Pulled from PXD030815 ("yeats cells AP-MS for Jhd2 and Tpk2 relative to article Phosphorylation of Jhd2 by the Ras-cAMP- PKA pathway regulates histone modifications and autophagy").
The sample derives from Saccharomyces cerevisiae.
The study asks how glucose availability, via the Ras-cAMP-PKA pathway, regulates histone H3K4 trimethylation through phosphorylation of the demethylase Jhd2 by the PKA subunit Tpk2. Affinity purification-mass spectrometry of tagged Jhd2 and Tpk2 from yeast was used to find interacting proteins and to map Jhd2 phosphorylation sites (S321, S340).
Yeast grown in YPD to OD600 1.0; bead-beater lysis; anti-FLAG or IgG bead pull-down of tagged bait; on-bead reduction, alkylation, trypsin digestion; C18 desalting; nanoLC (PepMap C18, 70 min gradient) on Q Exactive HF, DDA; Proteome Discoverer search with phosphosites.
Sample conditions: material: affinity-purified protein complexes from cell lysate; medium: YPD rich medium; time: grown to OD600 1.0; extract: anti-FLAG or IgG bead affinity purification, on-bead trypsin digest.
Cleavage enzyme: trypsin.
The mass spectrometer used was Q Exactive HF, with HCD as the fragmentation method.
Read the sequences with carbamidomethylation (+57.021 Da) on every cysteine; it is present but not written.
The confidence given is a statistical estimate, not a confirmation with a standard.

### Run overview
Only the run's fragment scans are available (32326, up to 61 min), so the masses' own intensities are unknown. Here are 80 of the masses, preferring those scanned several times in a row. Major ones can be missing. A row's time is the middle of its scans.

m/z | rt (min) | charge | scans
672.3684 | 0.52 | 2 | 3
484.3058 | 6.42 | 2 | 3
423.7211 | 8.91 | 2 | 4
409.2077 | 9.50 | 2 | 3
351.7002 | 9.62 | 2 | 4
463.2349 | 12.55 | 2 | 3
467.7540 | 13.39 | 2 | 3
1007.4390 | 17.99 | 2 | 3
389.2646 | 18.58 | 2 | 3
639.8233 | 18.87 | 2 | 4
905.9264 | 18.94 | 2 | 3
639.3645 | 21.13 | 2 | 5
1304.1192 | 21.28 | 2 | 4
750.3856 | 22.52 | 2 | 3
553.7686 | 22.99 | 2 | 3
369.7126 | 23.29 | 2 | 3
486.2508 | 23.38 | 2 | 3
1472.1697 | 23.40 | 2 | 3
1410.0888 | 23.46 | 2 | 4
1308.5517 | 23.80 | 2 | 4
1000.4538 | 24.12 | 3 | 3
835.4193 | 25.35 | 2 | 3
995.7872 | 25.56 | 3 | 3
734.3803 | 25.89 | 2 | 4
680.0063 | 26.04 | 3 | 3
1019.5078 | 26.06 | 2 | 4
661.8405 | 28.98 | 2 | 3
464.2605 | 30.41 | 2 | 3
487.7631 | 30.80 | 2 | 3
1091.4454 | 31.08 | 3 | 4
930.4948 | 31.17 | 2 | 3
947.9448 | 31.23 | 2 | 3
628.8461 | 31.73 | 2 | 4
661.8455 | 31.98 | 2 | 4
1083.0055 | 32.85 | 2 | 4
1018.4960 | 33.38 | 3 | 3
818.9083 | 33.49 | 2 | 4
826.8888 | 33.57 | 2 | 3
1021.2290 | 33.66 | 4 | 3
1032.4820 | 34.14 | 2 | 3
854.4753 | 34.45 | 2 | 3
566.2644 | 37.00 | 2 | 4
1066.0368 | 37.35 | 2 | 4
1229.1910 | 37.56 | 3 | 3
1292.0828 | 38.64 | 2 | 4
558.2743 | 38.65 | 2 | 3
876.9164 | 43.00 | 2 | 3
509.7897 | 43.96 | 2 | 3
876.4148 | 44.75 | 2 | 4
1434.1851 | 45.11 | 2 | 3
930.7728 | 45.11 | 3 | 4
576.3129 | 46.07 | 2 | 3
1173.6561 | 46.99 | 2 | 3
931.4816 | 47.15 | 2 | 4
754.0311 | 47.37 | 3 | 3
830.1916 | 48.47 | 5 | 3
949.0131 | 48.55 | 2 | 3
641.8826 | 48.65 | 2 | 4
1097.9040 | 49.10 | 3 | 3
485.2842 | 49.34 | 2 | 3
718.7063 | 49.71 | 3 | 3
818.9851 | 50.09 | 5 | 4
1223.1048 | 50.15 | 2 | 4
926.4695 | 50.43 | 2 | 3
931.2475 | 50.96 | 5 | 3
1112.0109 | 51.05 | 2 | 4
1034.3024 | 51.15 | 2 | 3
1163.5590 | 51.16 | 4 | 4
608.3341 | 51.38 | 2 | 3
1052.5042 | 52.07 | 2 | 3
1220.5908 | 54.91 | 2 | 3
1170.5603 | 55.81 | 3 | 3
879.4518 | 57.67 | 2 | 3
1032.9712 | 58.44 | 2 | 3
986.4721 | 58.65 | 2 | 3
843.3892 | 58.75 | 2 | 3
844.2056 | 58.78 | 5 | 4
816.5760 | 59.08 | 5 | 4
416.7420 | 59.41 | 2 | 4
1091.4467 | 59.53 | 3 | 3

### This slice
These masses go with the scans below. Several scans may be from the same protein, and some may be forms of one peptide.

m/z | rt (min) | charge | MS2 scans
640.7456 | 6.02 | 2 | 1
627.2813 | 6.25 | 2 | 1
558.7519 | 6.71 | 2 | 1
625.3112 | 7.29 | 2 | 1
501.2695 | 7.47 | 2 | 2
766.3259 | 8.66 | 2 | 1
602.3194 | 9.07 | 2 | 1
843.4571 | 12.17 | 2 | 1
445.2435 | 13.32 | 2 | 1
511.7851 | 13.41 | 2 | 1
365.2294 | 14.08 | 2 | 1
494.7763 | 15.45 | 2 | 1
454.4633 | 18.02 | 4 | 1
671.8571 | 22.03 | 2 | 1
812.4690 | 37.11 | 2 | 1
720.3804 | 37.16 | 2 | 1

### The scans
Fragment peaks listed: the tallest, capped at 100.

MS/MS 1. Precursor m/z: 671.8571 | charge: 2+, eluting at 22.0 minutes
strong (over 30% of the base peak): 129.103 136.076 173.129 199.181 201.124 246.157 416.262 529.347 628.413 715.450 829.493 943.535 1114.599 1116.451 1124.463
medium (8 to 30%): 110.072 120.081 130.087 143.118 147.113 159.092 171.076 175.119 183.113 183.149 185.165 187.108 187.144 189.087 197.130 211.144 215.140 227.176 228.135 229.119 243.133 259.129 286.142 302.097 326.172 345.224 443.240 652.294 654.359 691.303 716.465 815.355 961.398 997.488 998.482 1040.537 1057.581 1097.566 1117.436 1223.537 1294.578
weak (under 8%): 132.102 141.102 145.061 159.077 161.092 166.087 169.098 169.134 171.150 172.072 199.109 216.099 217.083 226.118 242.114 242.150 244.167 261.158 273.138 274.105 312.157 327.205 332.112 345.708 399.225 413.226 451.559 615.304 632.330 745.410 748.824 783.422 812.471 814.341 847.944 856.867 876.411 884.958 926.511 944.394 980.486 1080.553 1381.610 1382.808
Putative peptide: DLGNNNSVLAVAR, 0.99
Identified fragments: 175.12 (y1) | 246.16 (y2) | 345.22 (y3) | 416.26 (y4) | 529.35 (y5) | 628.41 (y6) | 715.45 (y7) | 829.49 (y8) | 943.54 (y9) | 1057.58 (y10) | 1114.60 (y11) | 229.12 (b2) | 286.14 (b3) | 998.48 (b10) | 1097.57 (b11) | 812.47 (y8-NH3) | 926.51 (y9-NH3) | 1040.54 (y10-NH3) | 980.49 (b10-H2O) | 201.12 (a2) | 242.15 (internal AVA)

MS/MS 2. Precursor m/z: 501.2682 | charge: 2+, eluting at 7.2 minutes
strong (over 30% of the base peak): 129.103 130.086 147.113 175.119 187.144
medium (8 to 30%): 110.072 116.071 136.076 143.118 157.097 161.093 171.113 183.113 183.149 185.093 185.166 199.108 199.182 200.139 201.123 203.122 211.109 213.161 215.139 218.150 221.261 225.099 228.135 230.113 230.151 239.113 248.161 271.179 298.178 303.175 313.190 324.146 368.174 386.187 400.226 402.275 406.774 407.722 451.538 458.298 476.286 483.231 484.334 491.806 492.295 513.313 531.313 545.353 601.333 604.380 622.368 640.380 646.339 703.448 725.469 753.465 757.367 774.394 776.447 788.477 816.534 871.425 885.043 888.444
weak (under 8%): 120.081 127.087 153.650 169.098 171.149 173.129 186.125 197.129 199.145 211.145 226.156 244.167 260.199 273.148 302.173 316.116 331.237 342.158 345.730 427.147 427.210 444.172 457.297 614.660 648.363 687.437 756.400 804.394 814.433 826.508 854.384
Putative peptide: LNQDEAIAK, 0.99
Identified fragments: 147.11 (y1) | 218.15 (y2) | 331.24 (y3) | 402.28 (y4) | 531.31 (y5) | 646.34 (y6) | 774.39 (y7) | 888.44 (y8) | 228.14 (b2) | 129.10 (y1-H2O) | 130.09 (y1-NH3) | 201.12 (y2-NH3) | 757.37 (y7-NH3) | 871.43 (y8-NH3) | 211.11 (b2-NH3) | 200.14 (a2) | 316.12 (internal DEA) | 444.17 (internal QDEA)

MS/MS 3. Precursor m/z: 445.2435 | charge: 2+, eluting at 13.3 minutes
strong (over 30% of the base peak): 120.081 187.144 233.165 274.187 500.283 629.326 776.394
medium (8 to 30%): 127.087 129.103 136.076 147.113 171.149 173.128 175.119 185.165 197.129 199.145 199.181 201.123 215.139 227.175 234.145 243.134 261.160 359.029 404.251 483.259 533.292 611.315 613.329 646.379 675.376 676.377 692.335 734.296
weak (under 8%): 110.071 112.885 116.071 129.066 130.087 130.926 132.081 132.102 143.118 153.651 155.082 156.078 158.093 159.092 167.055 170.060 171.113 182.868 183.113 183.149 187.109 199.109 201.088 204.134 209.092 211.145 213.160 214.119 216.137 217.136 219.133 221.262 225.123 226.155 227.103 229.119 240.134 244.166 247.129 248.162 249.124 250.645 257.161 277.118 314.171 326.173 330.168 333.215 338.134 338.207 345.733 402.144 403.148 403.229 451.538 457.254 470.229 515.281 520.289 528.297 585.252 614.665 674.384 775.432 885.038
Putative peptide: IFEPEVR, 0.99
Identified fragments: 175.12 (y1) | 274.19 (y2) | 403.23 (y3) | 500.28 (y4) | 250.65 (y4++) | 629.33 (y5) | 776.39 (y6) | 261.16 (b2) | 158.09 (y1-NH3) | 257.16 (y2-NH3) | 483.26 (y4-NH3) | 611.32 (y5-H2O) | 233.17 (a2) | 199.11 (internal EP-CO) | 201.12 (internal EV-CO) | 209.09 (internal EP-H2O) | 227.10 (internal EP) | 229.12 (internal EV) | 249.12 (internal FE-CO) | 277.12 (internal FE) | 326.17 (internal PEV) | 120.08 (imm. F)

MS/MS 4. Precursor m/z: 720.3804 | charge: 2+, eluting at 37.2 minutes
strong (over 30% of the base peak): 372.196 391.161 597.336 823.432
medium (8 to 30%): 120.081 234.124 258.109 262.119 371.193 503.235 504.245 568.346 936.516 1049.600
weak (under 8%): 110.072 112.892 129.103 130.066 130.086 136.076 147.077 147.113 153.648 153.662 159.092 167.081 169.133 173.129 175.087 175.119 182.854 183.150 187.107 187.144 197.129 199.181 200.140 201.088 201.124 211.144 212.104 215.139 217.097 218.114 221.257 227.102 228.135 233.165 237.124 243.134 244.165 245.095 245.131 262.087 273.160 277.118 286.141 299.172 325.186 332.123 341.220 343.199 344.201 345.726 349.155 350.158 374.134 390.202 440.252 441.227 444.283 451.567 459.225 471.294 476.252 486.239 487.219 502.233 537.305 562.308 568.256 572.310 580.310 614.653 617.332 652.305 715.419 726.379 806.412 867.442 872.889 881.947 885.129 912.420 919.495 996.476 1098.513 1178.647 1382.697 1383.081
Putative peptide: NFELLPEPPVER, 0.99
Identified fragments: 175.12 (y1) | 597.34 (y5) | 726.38 (y6) | 823.43 (y7) | 936.52 (y8) | 1049.60 (y9) | 1178.65 (y10) | 262.12 (b2) | 391.16 (b3) | 504.25 (b4) | 617.33 (b5) | 580.31 (y5-NH3) | 806.41 (y7-NH3) | 919.50 (y8-NH3) | 245.10 (b2-NH3) | 374.13 (b3-NH3) | 486.24 (b4-H2O) | 487.22 (b4-NH3) | 234.12 (a2) | 476.25 (a4) | 169.13 (internal PV-CO) | 183.15 (internal LP-CO) | 197.13 (internal PV) | 211.14 (internal LP) | 215.14 (internal EL-CO) | 227.10 (internal PE) | 243.13 (internal EL) | 277.12 (internal FE) | 390.20 (internal FEL) | 120.08 (imm. F)

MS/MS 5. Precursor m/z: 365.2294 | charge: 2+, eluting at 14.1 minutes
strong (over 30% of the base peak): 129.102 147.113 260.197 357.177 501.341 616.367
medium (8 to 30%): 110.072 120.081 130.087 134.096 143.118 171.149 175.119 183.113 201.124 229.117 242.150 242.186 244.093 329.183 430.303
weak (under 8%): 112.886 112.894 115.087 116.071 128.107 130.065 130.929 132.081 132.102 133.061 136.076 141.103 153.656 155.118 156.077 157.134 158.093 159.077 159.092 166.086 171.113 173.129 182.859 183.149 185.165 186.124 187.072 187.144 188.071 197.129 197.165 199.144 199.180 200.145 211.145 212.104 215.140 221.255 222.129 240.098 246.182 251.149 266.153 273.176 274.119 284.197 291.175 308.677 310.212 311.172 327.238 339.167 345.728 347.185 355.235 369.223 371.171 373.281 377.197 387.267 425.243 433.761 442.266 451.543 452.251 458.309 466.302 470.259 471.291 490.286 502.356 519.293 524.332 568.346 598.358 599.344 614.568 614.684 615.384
Putative peptide: IDAGILK, 0.99
Identified fragments: 147.11 (y1) | 260.20 (y2) | 373.28 (y3) | 430.30 (y4) | 501.34 (y5) | 616.37 (y6) | 229.12 (b2) | 357.18 (b4) | 470.26 (b5) | 129.10 (y1-H2O) | 130.09 (y1-NH3) | 242.19 (y2-H2O) | 598.36 (y6-H2O) | 599.34 (y6-NH3) | 339.17 (b4-H2O) | 452.25 (b5-H2O) | 201.12 (a2) | 329.18 (a4) | 442.27 (a5) | 143.12 (internal GI-CO) | 159.08 (internal DA-CO) | 171.11 (internal GI) | 187.07 (internal DA) | 242.15 (internal AGI) | 244.09 (internal DAG) | 284.20 (internal GIL) | 355.24 (internal AGIL)

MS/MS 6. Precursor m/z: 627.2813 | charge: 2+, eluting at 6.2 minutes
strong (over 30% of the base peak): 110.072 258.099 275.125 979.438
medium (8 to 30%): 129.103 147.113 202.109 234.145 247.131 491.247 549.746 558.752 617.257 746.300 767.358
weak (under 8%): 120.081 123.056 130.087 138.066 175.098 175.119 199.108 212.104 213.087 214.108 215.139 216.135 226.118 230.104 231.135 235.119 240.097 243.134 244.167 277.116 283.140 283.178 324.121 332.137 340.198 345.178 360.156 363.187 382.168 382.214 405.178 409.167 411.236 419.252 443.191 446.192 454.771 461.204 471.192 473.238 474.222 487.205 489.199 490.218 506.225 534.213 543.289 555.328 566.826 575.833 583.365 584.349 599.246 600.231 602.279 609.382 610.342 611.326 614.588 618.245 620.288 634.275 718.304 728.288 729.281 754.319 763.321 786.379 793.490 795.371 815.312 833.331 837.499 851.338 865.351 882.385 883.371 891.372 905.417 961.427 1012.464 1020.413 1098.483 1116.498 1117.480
Putative peptide: HHPDFEQESK, 0.99
Identified fragments: 147.11 (y1) | 234.15 (y2) | 363.19 (y3) | 491.25 (y4) | 620.29 (y5) | 767.36 (y6) | 882.39 (y7) | 979.44 (y8) | 490.22 (y8++) | 1116.50 (y9) | 558.75 (y9++) | 275.13 (b2) | 487.21 (b4) | 634.28 (b5) | 763.32 (b6) | 891.37 (b7) | 446.19 (b7++) | 1020.41 (b8) | 129.10 (y1-H2O) | 130.09 (y1-NH3) | 216.14 (y2-H2O) | 345.18 (y3-H2O) | 473.24 (y4-H2O) | 474.22 (y4-NH3) | 602.28 (y5-H2O) | 865.35 (y7-NH3) | 961.43 (y8-H2O) | 1098.48 (y9-H2O) | 549.75 (y9-H2O++) | 247.13 (a2) | 213.09 (internal PD) | 235.12 (internal HP) | 277.12 (internal FE) | 360.16 (internal PDF) | 405.18 (internal FEQ) | 489.20 (internal PDFE) | 617.26 (internal PDFEQ) | 746.30 (internal PDFEQE) | 110.07 (imm. H) | 120.08 (imm. F)

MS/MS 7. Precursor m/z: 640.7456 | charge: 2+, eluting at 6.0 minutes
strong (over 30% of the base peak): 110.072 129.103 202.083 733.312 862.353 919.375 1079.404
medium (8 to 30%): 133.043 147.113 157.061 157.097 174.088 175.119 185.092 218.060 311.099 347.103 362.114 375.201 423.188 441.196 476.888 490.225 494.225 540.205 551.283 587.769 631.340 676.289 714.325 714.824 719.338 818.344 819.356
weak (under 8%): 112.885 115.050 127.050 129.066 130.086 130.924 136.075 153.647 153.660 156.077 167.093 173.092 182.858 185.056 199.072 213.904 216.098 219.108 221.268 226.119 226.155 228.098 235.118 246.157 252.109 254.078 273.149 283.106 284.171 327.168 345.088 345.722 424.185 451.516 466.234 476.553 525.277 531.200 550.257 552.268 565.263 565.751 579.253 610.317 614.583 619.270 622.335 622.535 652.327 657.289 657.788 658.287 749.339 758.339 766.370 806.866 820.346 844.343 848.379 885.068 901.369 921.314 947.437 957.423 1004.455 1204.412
Putative peptide: SNCGEGGEDAER, 0.99
Identified fragments: 175.12 (y1) | 375.20 (y3) | 490.23 (y4) | 619.27 (y5) | 676.29 (y6) | 733.31 (y7) | 862.35 (y8) | 919.38 (y9) | 1079.40 (y10) | 540.21 (y10++) | 202.08 (b2) | 362.11 (b3) | 658.29 (y6-H2O) | 844.34 (y8-H2O) | 901.37 (y9-H2O) | 531.20 (y10-H2O++) | 185.06 (b2-NH3) | 345.09 (b3-NH3) | 174.09 (a2) | 347.10 (internal CGE) | 133.04 (imm. C(cam))

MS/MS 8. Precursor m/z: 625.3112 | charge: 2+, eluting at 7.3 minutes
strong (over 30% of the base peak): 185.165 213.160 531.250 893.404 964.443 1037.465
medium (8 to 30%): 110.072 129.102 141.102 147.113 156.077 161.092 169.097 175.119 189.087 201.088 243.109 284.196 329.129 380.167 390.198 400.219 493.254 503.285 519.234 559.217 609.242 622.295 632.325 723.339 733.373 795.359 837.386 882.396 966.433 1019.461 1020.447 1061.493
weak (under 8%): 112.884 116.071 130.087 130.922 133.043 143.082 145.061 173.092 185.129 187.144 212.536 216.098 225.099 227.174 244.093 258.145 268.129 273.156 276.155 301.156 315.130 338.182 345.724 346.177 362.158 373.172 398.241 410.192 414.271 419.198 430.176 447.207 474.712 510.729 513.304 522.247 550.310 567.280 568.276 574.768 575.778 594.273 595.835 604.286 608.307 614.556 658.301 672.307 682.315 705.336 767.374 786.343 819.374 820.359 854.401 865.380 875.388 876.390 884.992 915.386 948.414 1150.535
Putative peptide: VIAENTELHSH, 0.99
Identified fragments: 156.08 (y1) | 243.11 (y2) | 380.17 (y3) | 493.25 (y4) | 622.30 (y5) | 723.34 (y6) | 837.39 (y7) | 419.20 (y7++) | 966.43 (y8) | 1037.47 (y9) | 519.23 (y9++) | 1150.54 (y10) | 575.78 (y10++) | 213.16 (b2) | 284.20 (b3) | 225.10 (y2-H2O) | 362.16 (y3-H2O) | 604.29 (y5-H2O) | 705.34 (y6-H2O) | 819.37 (y7-H2O) | 820.36 (y7-NH3) | 410.19 (y7-H2O++) | 948.41 (y8-H2O) | 474.71 (y8-H2O++) | 1019.46 (y9-H2O) | 1020.45 (y9-NH3) | 510.73 (y9-NH3++) | 185.17 (a2) | 173.09 (internal AE-CO) | 185.13 (internal IA) | 201.09 (internal AE) | 216.10 (internal NT) | 244.09 (internal EN) | 315.13 (internal AEN) | 338.18 (internal LHS) | 110.07 (imm. H)

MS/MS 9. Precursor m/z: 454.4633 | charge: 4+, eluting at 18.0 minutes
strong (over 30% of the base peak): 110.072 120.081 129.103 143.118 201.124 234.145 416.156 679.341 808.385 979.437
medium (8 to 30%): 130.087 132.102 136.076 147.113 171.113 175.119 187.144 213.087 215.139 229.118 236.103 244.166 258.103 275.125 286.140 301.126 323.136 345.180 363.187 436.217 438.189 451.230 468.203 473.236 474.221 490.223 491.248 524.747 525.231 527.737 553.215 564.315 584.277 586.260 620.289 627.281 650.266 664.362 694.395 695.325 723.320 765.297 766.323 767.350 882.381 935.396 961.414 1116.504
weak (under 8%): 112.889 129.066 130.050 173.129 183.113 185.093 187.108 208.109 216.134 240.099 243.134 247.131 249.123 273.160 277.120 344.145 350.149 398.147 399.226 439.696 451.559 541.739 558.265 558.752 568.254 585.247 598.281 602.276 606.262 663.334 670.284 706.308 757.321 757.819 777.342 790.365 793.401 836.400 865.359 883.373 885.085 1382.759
Compared with scan 6, the neutral mass is about 561.28 Da heavier. The peaks in common include that scan's y3, y4, y5, y7, y8, y8++, y9 and y9++. Moved by the same mass: scan 6's b2 to 836.40 (b7 here).
Putative peptide: IGLDYHHPDFEQESK, 0.99
Identified fragments: 147.11 (y1) | 234.15 (y2) | 363.19 (y3) | 491.25 (y4) | 620.29 (y5) | 882.38 (y7) | 979.44 (y8) | 490.22 (y8++) | 1116.50 (y9) | 558.75 (y9++) | 627.28 (y10++) | 766.32 (y12++) | 171.11 (b2) | 399.23 (b4) | 836.40 (b7) | 524.75 (b9++) | 598.28 (b10++) | 129.10 (y1-H2O) | 130.09 (y1-NH3) | 216.13 (y2-H2O) | 345.18 (y3-H2O) | 473.24 (y4-H2O) | 474.22 (y4-NH3) | 602.28 (y5-H2O) | 865.36 (y7-NH3) | 757.32 (y12-H2O++) | 757.82 (y12-NH3++) | 143.12 (a2) | 185.09 (internal PD-CO) | 201.12 (internal LD-CO) | 213.09 (internal PD) | 229.12 (internal LD) | 247.13 (internal HH-CO) | 249.12 (internal FE-CO) | 275.13 (internal HH) | 277.12 (internal FE) | 286.14 (internal GLD) | 350.15 (internal HPD) | 416.16 (internal DYH) | 438.19 (internal YHH) | 553.22 (internal DYHH) | 110.07 (imm. H) | 120.08 (imm. F) | 136.08 (imm. Y)

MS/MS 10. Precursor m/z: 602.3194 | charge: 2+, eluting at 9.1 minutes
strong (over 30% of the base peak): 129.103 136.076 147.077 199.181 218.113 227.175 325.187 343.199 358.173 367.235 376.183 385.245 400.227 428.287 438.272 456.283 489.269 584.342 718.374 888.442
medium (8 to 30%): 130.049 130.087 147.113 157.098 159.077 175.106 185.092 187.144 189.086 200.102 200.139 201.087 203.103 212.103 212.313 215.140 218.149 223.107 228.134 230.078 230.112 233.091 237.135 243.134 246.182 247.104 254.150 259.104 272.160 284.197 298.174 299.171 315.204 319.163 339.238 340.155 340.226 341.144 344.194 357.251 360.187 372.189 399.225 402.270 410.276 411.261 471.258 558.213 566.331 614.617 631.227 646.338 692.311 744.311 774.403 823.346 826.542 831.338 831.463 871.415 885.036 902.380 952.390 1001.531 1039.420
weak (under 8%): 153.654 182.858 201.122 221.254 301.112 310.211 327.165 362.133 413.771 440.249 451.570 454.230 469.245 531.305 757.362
Compared with scan 2, the neutral mass is about 202.10 Da heavier. Shared peaks include scan 2's y1, y2, y4, y5, y6, y7 and y8.
Putative peptide: TTLNQDEAIAK, 0.90
Identified fragments: 147.11 (y1) | 218.15 (y2) | 402.27 (y4) | 531.31 (y5) | 646.34 (y6) | 774.40 (y7) | 888.44 (y8) | 1001.53 (y9) | 203.10 (b2) | 129.10 (y1-H2O) | 130.09 (y1-NH3) | 200.14 (y2-H2O) | 201.12 (y2-NH3) | 385.25 (y4-NH3) | 757.36 (y7-NH3) | 871.42 (y8-NH3) | 185.09 (b2-H2O) | 298.17 (b3-H2O) | 175.11 (a2)

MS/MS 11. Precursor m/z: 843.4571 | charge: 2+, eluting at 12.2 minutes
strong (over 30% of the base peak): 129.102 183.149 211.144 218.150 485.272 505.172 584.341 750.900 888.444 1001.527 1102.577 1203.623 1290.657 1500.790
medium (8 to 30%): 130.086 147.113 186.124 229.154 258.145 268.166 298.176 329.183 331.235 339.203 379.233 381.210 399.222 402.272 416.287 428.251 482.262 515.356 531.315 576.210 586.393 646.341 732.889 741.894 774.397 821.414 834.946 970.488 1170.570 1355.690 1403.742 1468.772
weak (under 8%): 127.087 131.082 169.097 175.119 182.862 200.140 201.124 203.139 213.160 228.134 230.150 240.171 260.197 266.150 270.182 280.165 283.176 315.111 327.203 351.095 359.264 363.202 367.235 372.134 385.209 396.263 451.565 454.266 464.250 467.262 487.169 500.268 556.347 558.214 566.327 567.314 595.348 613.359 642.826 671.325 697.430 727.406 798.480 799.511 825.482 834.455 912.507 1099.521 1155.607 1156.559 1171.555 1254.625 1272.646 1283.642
Against scan 10, this peptide measures about 482.28 Da heavier. The peaks in common include scan 10's y1, y2, y4, y5, y6, y7, y8 and y9.
Putative peptide: GKPLSTTLNQDEAIAK, 0.99
Identified fragments: 147.11 (y1) | 218.15 (y2) | 331.24 (y3) | 402.27 (y4) | 531.32 (y5) | 646.34 (y6) | 774.40 (y7) | 888.44 (y8) | 1001.53 (y9) | 1102.58 (y10) | 1203.62 (y11) | 1290.66 (y12) | 1403.74 (y13) | 1500.79 (y14) | 750.90 (y14++) | 186.12 (b2) | 283.18 (b3) | 396.26 (b4) | 584.34 (b6) | 798.48 (b8) | 1155.61 (b11) | 642.83 (b12++) | 1355.69 (b13) | 1468.77 (b14) | 129.10 (y1-H2O) | 130.09 (y1-NH3) | 200.14 (y2-H2O) | 201.12 (y2-NH3) | 1272.65 (y12-H2O) | 741.89 (y14-H2O++) | 169.10 (b2-NH3) | 266.15 (b3-NH3) | 379.23 (b4-NH3) | 566.33 (b6-H2O) | 567.31 (b6-NH3) | 556.35 (a6) | 834.46 (prec-H2O++) | 834.95 (prec-NH3++) | 183.15 (internal PL-CO) | 211.14 (internal PL) | 228.13 (internal LN) | 280.17 (internal PLS-H2O) | 298.18 (internal PLS) | 329.18 (internal TLN) | 385.21 (internal EAIA) | 399.22 (internal PLST) | 500.27 (internal PLSTT) | 613.36 (internal PLSTTL)

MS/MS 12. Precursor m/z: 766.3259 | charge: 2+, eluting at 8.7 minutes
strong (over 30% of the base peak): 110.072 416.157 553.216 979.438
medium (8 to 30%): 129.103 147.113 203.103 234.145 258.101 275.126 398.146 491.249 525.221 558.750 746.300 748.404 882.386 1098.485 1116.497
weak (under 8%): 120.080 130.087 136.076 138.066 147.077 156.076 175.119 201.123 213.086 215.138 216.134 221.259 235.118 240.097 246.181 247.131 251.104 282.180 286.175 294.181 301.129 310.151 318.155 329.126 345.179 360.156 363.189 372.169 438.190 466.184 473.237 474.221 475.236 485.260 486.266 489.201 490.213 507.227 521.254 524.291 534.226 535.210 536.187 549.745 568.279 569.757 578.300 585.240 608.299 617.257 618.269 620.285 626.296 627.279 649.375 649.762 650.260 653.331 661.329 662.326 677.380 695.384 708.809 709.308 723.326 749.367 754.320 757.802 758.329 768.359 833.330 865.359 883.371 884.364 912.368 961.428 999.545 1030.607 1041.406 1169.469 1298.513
Compared with scan 6, this peptide measures about 278.09 Da heavier. The peaks in common include that scan's y3, y4, y5, y7, y8, y8++, y9 and y9++. Shifted by that mass, divided by the ion's charge: scan 6's b2 to 553.22 (b4 here), b5 to 912.37 (b7 here), b6 to 1041.41 (b8 here), b7 to 1169.47 (b9 here), b7++ to 585.24 (b9++ here).
Putative peptide: DYHHPDFEQESK, 0.99
Identified fragments: 147.11 (y1) | 234.15 (y2) | 363.19 (y3) | 491.25 (y4) | 620.29 (y5) | 882.39 (y7) | 979.44 (y8) | 490.21 (y8++) | 1116.50 (y9) | 558.75 (y9++) | 627.28 (y10++) | 708.81 (y11++) | 416.16 (b3) | 553.22 (b4) | 650.26 (b5) | 912.37 (b7) | 1041.41 (b8) | 1169.47 (b9) | 585.24 (b9++) | 1298.51 (b10) | 649.76 (b10++) | 129.10 (y1-H2O) | 130.09 (y1-NH3) | 216.13 (y2-H2O) | 345.18 (y3-H2O) | 473.24 (y4-H2O) | 474.22 (y4-NH3) | 865.36 (y7-NH3) | 961.43 (y8-H2O) | 1098.49 (y9-H2O) | 549.75 (y9-H2O++) | 618.27 (y10-H2O++) | 398.15 (b3-H2O) | 535.21 (b4-H2O) | 251.10 (a2) | 525.22 (a4) | 884.36 (a7) | 757.80 (prec-NH3++) | 213.09 (internal PD) | 235.12 (internal HP) | 247.13 (internal HH-CO) | 275.13 (internal HH) | 301.13 (internal YH) | 360.16 (internal PDF) | 438.19 (internal YHH) | 489.20 (internal PDFE) | 617.26 (internal PDFEQ) | 746.30 (internal PDFEQE) | 110.07 (imm. H) | 120.08 (imm. F) | 136.08 (imm. Y) | 709.31 (y11++ 13C)

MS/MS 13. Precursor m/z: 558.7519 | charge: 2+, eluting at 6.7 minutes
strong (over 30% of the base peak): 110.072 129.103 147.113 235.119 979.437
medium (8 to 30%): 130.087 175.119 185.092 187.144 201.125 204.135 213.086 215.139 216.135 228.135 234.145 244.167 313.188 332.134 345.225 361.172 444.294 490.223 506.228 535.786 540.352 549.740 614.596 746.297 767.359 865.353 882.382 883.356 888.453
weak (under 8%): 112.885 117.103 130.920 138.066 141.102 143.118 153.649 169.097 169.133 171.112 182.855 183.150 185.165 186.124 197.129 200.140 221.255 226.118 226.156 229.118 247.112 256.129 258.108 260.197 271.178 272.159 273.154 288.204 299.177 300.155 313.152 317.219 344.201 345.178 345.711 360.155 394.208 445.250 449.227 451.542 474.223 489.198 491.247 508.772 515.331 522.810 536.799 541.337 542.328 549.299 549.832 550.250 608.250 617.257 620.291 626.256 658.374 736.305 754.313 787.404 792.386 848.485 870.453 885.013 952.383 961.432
Compared with scan 6, this peptide measures about 137.06 Da lighter. Shared peaks include scan 6's y1, y2, y4, y5, y6, y7, y8 and y8++. Shifted by that mass: scan 6's b6 to 626.26 (b5 here), b7 to 754.31 (b6 here), b8 to 883.36 (b7 here).
Putative peptide: HPDFEQESK, 0.99
Identified fragments: 147.11 (y1) | 234.15 (y2) | 491.25 (y4) | 620.29 (y5) | 767.36 (y6) | 882.38 (y7) | 979.44 (y8) | 490.22 (y8++) | 235.12 (b2) | 626.26 (b5) | 754.31 (b6) | 883.36 (b7) | 129.10 (y1-H2O) | 130.09 (y1-NH3) | 216.14 (y2-H2O) | 345.18 (y3-H2O) | 474.22 (y4-NH3) | 961.43 (y8-H2O) | 332.13 (b3-H2O) | 608.25 (b5-H2O) | 736.31 (b6-H2O) | 865.35 (b7-H2O) | 952.38 (b8-H2O) | 185.09 (internal PD-CO) | 213.09 (internal PD) | 258.11 (internal EQ) | 360.16 (internal PDF) | 489.20 (internal PDFE) | 617.26 (internal PDFEQ) | 746.30 (internal PDFEQE) | 110.07 (imm. H)

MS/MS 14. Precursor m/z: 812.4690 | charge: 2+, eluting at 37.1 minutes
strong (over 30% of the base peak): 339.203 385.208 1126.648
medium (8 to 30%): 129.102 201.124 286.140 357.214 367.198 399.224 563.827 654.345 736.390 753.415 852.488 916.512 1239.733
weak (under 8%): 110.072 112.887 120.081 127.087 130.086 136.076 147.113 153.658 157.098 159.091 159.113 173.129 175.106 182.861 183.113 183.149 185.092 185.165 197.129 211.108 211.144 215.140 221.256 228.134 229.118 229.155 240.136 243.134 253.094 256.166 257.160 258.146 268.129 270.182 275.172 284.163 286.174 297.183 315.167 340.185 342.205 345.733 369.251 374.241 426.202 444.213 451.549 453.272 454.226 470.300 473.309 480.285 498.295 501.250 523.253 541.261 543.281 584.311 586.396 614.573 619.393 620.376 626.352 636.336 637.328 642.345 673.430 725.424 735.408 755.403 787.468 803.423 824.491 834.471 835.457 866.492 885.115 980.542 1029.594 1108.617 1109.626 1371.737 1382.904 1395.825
Putative peptide: EVGVIPIENSLVVQK, 0.99
Identified fragments: 147.11 (y1) | 275.17 (y2) | 374.24 (y3) | 473.31 (y4) | 586.40 (y5) | 673.43 (y6) | 787.47 (y7) | 916.51 (y8) | 1029.59 (y9) | 1126.65 (y10) | 563.83 (y10++) | 1239.73 (y11) | 620.38 (y11++) | 1395.83 (y13) | 229.12 (b2) | 286.14 (b3) | 385.21 (b4) | 498.30 (b5) | 129.10 (y1-H2O) | 130.09 (y1-NH3) | 257.16 (y2-H2O) | 357.21 (y3-NH3) | 1109.63 (y10-NH3) | 211.11 (b2-H2O) | 268.13 (b3-H2O) | 367.20 (b4-H2O) | 480.29 (b5-H2O) | 201.12 (a2) | 258.15 (a3) | 470.30 (a5) | 157.10 (internal VG) | 183.15 (internal IP-CO) | 211.14 (internal IP) | 215.14 (internal IE-CO) | 228.13 (internal VQ) | 243.13 (internal IE) | 256.17 (internal VGV) | 270.18 (internal GVI) | 315.17 (internal NSL) | 340.19 (internal PIE) | 369.25 (internal VGVI) | 444.21 (internal IENS) | 453.27 (internal IPIE) | 541.26 (internal PIENS) | 654.35 (internal PIENSL)

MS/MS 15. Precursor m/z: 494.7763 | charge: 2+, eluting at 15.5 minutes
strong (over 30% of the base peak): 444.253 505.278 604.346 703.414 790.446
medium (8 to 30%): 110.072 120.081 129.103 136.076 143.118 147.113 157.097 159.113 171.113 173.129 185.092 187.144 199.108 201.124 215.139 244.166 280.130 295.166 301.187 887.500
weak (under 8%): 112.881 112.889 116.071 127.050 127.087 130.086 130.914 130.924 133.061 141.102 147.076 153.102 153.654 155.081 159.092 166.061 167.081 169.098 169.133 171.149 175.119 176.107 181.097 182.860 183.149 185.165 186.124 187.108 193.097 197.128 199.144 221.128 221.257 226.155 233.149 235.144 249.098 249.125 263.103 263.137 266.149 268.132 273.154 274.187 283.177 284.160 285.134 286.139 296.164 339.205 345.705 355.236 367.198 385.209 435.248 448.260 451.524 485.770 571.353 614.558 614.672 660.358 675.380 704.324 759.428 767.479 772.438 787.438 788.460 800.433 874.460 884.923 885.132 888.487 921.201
Putative peptide: TPSVVGFGPK, 0.99
Identified fragments: 147.11 (y1) | 244.17 (y2) | 301.19 (y3) | 448.26 (y4) | 505.28 (y5) | 604.35 (y6) | 703.41 (y7) | 790.45 (y8) | 887.50 (y9) | 444.25 (y9++) | 199.11 (b2) | 286.14 (b3) | 385.21 (b4) | 129.10 (y1-H2O) | 130.09 (y1-NH3) | 226.16 (y2-H2O) | 283.18 (y3-H2O) | 284.16 (y3-NH3) | 772.44 (y8-H2O) | 435.25 (y9-H2O++) | 181.10 (b2-H2O) | 268.13 (b3-H2O) | 367.20 (b4-H2O) | 171.11 (a2) | 485.77 (prec-H2O++) | 127.09 (internal GP-CO) | 155.08 (internal GP) | 157.10 (internal VG) | 159.11 (internal SV-CO) | 167.08 (internal PS-H2O) | 169.10 (internal SV-H2O) | 171.15 (internal VV-CO) | 185.09 (internal PS) | 187.11 (internal SV) | 199.14 (internal VV) | 120.08 (imm. F)

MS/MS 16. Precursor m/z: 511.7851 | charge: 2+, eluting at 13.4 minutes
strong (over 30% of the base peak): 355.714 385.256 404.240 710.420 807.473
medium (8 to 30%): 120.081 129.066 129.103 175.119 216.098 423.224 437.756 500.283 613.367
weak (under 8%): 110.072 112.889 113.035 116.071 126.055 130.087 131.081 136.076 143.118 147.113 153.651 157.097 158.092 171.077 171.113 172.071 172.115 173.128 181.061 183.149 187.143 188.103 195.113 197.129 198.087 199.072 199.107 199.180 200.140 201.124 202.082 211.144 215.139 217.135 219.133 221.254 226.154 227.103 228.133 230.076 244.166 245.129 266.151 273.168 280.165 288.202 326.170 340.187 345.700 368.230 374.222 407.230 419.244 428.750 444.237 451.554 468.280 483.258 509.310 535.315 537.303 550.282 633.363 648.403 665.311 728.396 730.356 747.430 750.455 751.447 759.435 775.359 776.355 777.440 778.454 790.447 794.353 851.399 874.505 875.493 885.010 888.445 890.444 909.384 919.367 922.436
Putative peptide: TNPPIDPIR, 0.99
Identified fragments: 175.12 (y1) | 288.20 (y2) | 385.26 (y3) | 500.28 (y4) | 613.37 (y5) | 710.42 (y6) | 355.71 (y6++) | 807.47 (y7) | 404.24 (y7++) | 216.10 (b2) | 158.09 (y1-NH3) | 368.23 (y3-NH3) | 483.26 (y4-NH3) | 790.45 (y7-NH3) | 198.09 (b2-H2O) | 199.07 (b2-NH3) | 188.10 (a2) | 183.15 (internal PI-CO) | 195.11 (internal PP) | 211.14 (internal PI) | 326.17 (internal PID) | 423.22 (internal PPID) | 633.36 (internal PPIDPI)

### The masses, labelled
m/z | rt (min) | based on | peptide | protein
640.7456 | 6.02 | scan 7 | SNCGEGGEDAER | GLT1
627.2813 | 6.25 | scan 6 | HHPDFEQESK | SSE1
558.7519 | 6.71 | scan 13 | HPDFEQESK | SSE1
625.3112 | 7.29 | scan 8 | VIAENTELHSH | GPD2
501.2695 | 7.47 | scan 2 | LNQDEAIAK | SSE1
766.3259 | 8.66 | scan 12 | DYHHPDFEQESK | SSE1
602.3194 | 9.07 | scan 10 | TTLNQDEAIAK | SSE1
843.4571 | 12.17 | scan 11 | GKPLSTTLNQDEAIAK | SSE1
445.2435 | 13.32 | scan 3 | IFEPEVR | GPD2
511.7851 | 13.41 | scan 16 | TNPPIDPIR | GLT1
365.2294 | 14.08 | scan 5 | IDAGILK | GLT1
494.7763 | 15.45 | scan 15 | TPSVVGFGPK | SSE1
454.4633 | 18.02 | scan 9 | IGLDYHHPDFEQESK | SSE1
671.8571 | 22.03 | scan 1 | DLGNNNSVLAVAR | SSE1 (or a close relative)
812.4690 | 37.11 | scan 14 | EVGVIPIENSLVVQK | GLT1
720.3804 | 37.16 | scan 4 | NFELLPEPPVER | GLT1

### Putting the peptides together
- Scans 1, 2, 6, 9, 10, 11, 12, 13 and 15: 9 peptides of Heat shock protein homolog SSE1 (SSE1, P32589). These scans cover residues 8-20, 36-45, 72-86 and 359-374 of its 693 residues. 1 of the peptides could also come from a close relative.
- Scans 3 and 8: 2 peptides of Glycerol-3-phosphate dehydrogenase [NAD(+)] 2, mitochondrial (GPD2, P41911). These scans cover residues 101-118 of its 440 residues.
- Scans 4, 5, 7, 14 and 16: 5 peptides of Glutamate synthase [NADH] (GLT1, Q12680). These scans cover residues 427-441, 572-580, 776-782, 965-976 and 1950-1961 of its 2145 residues.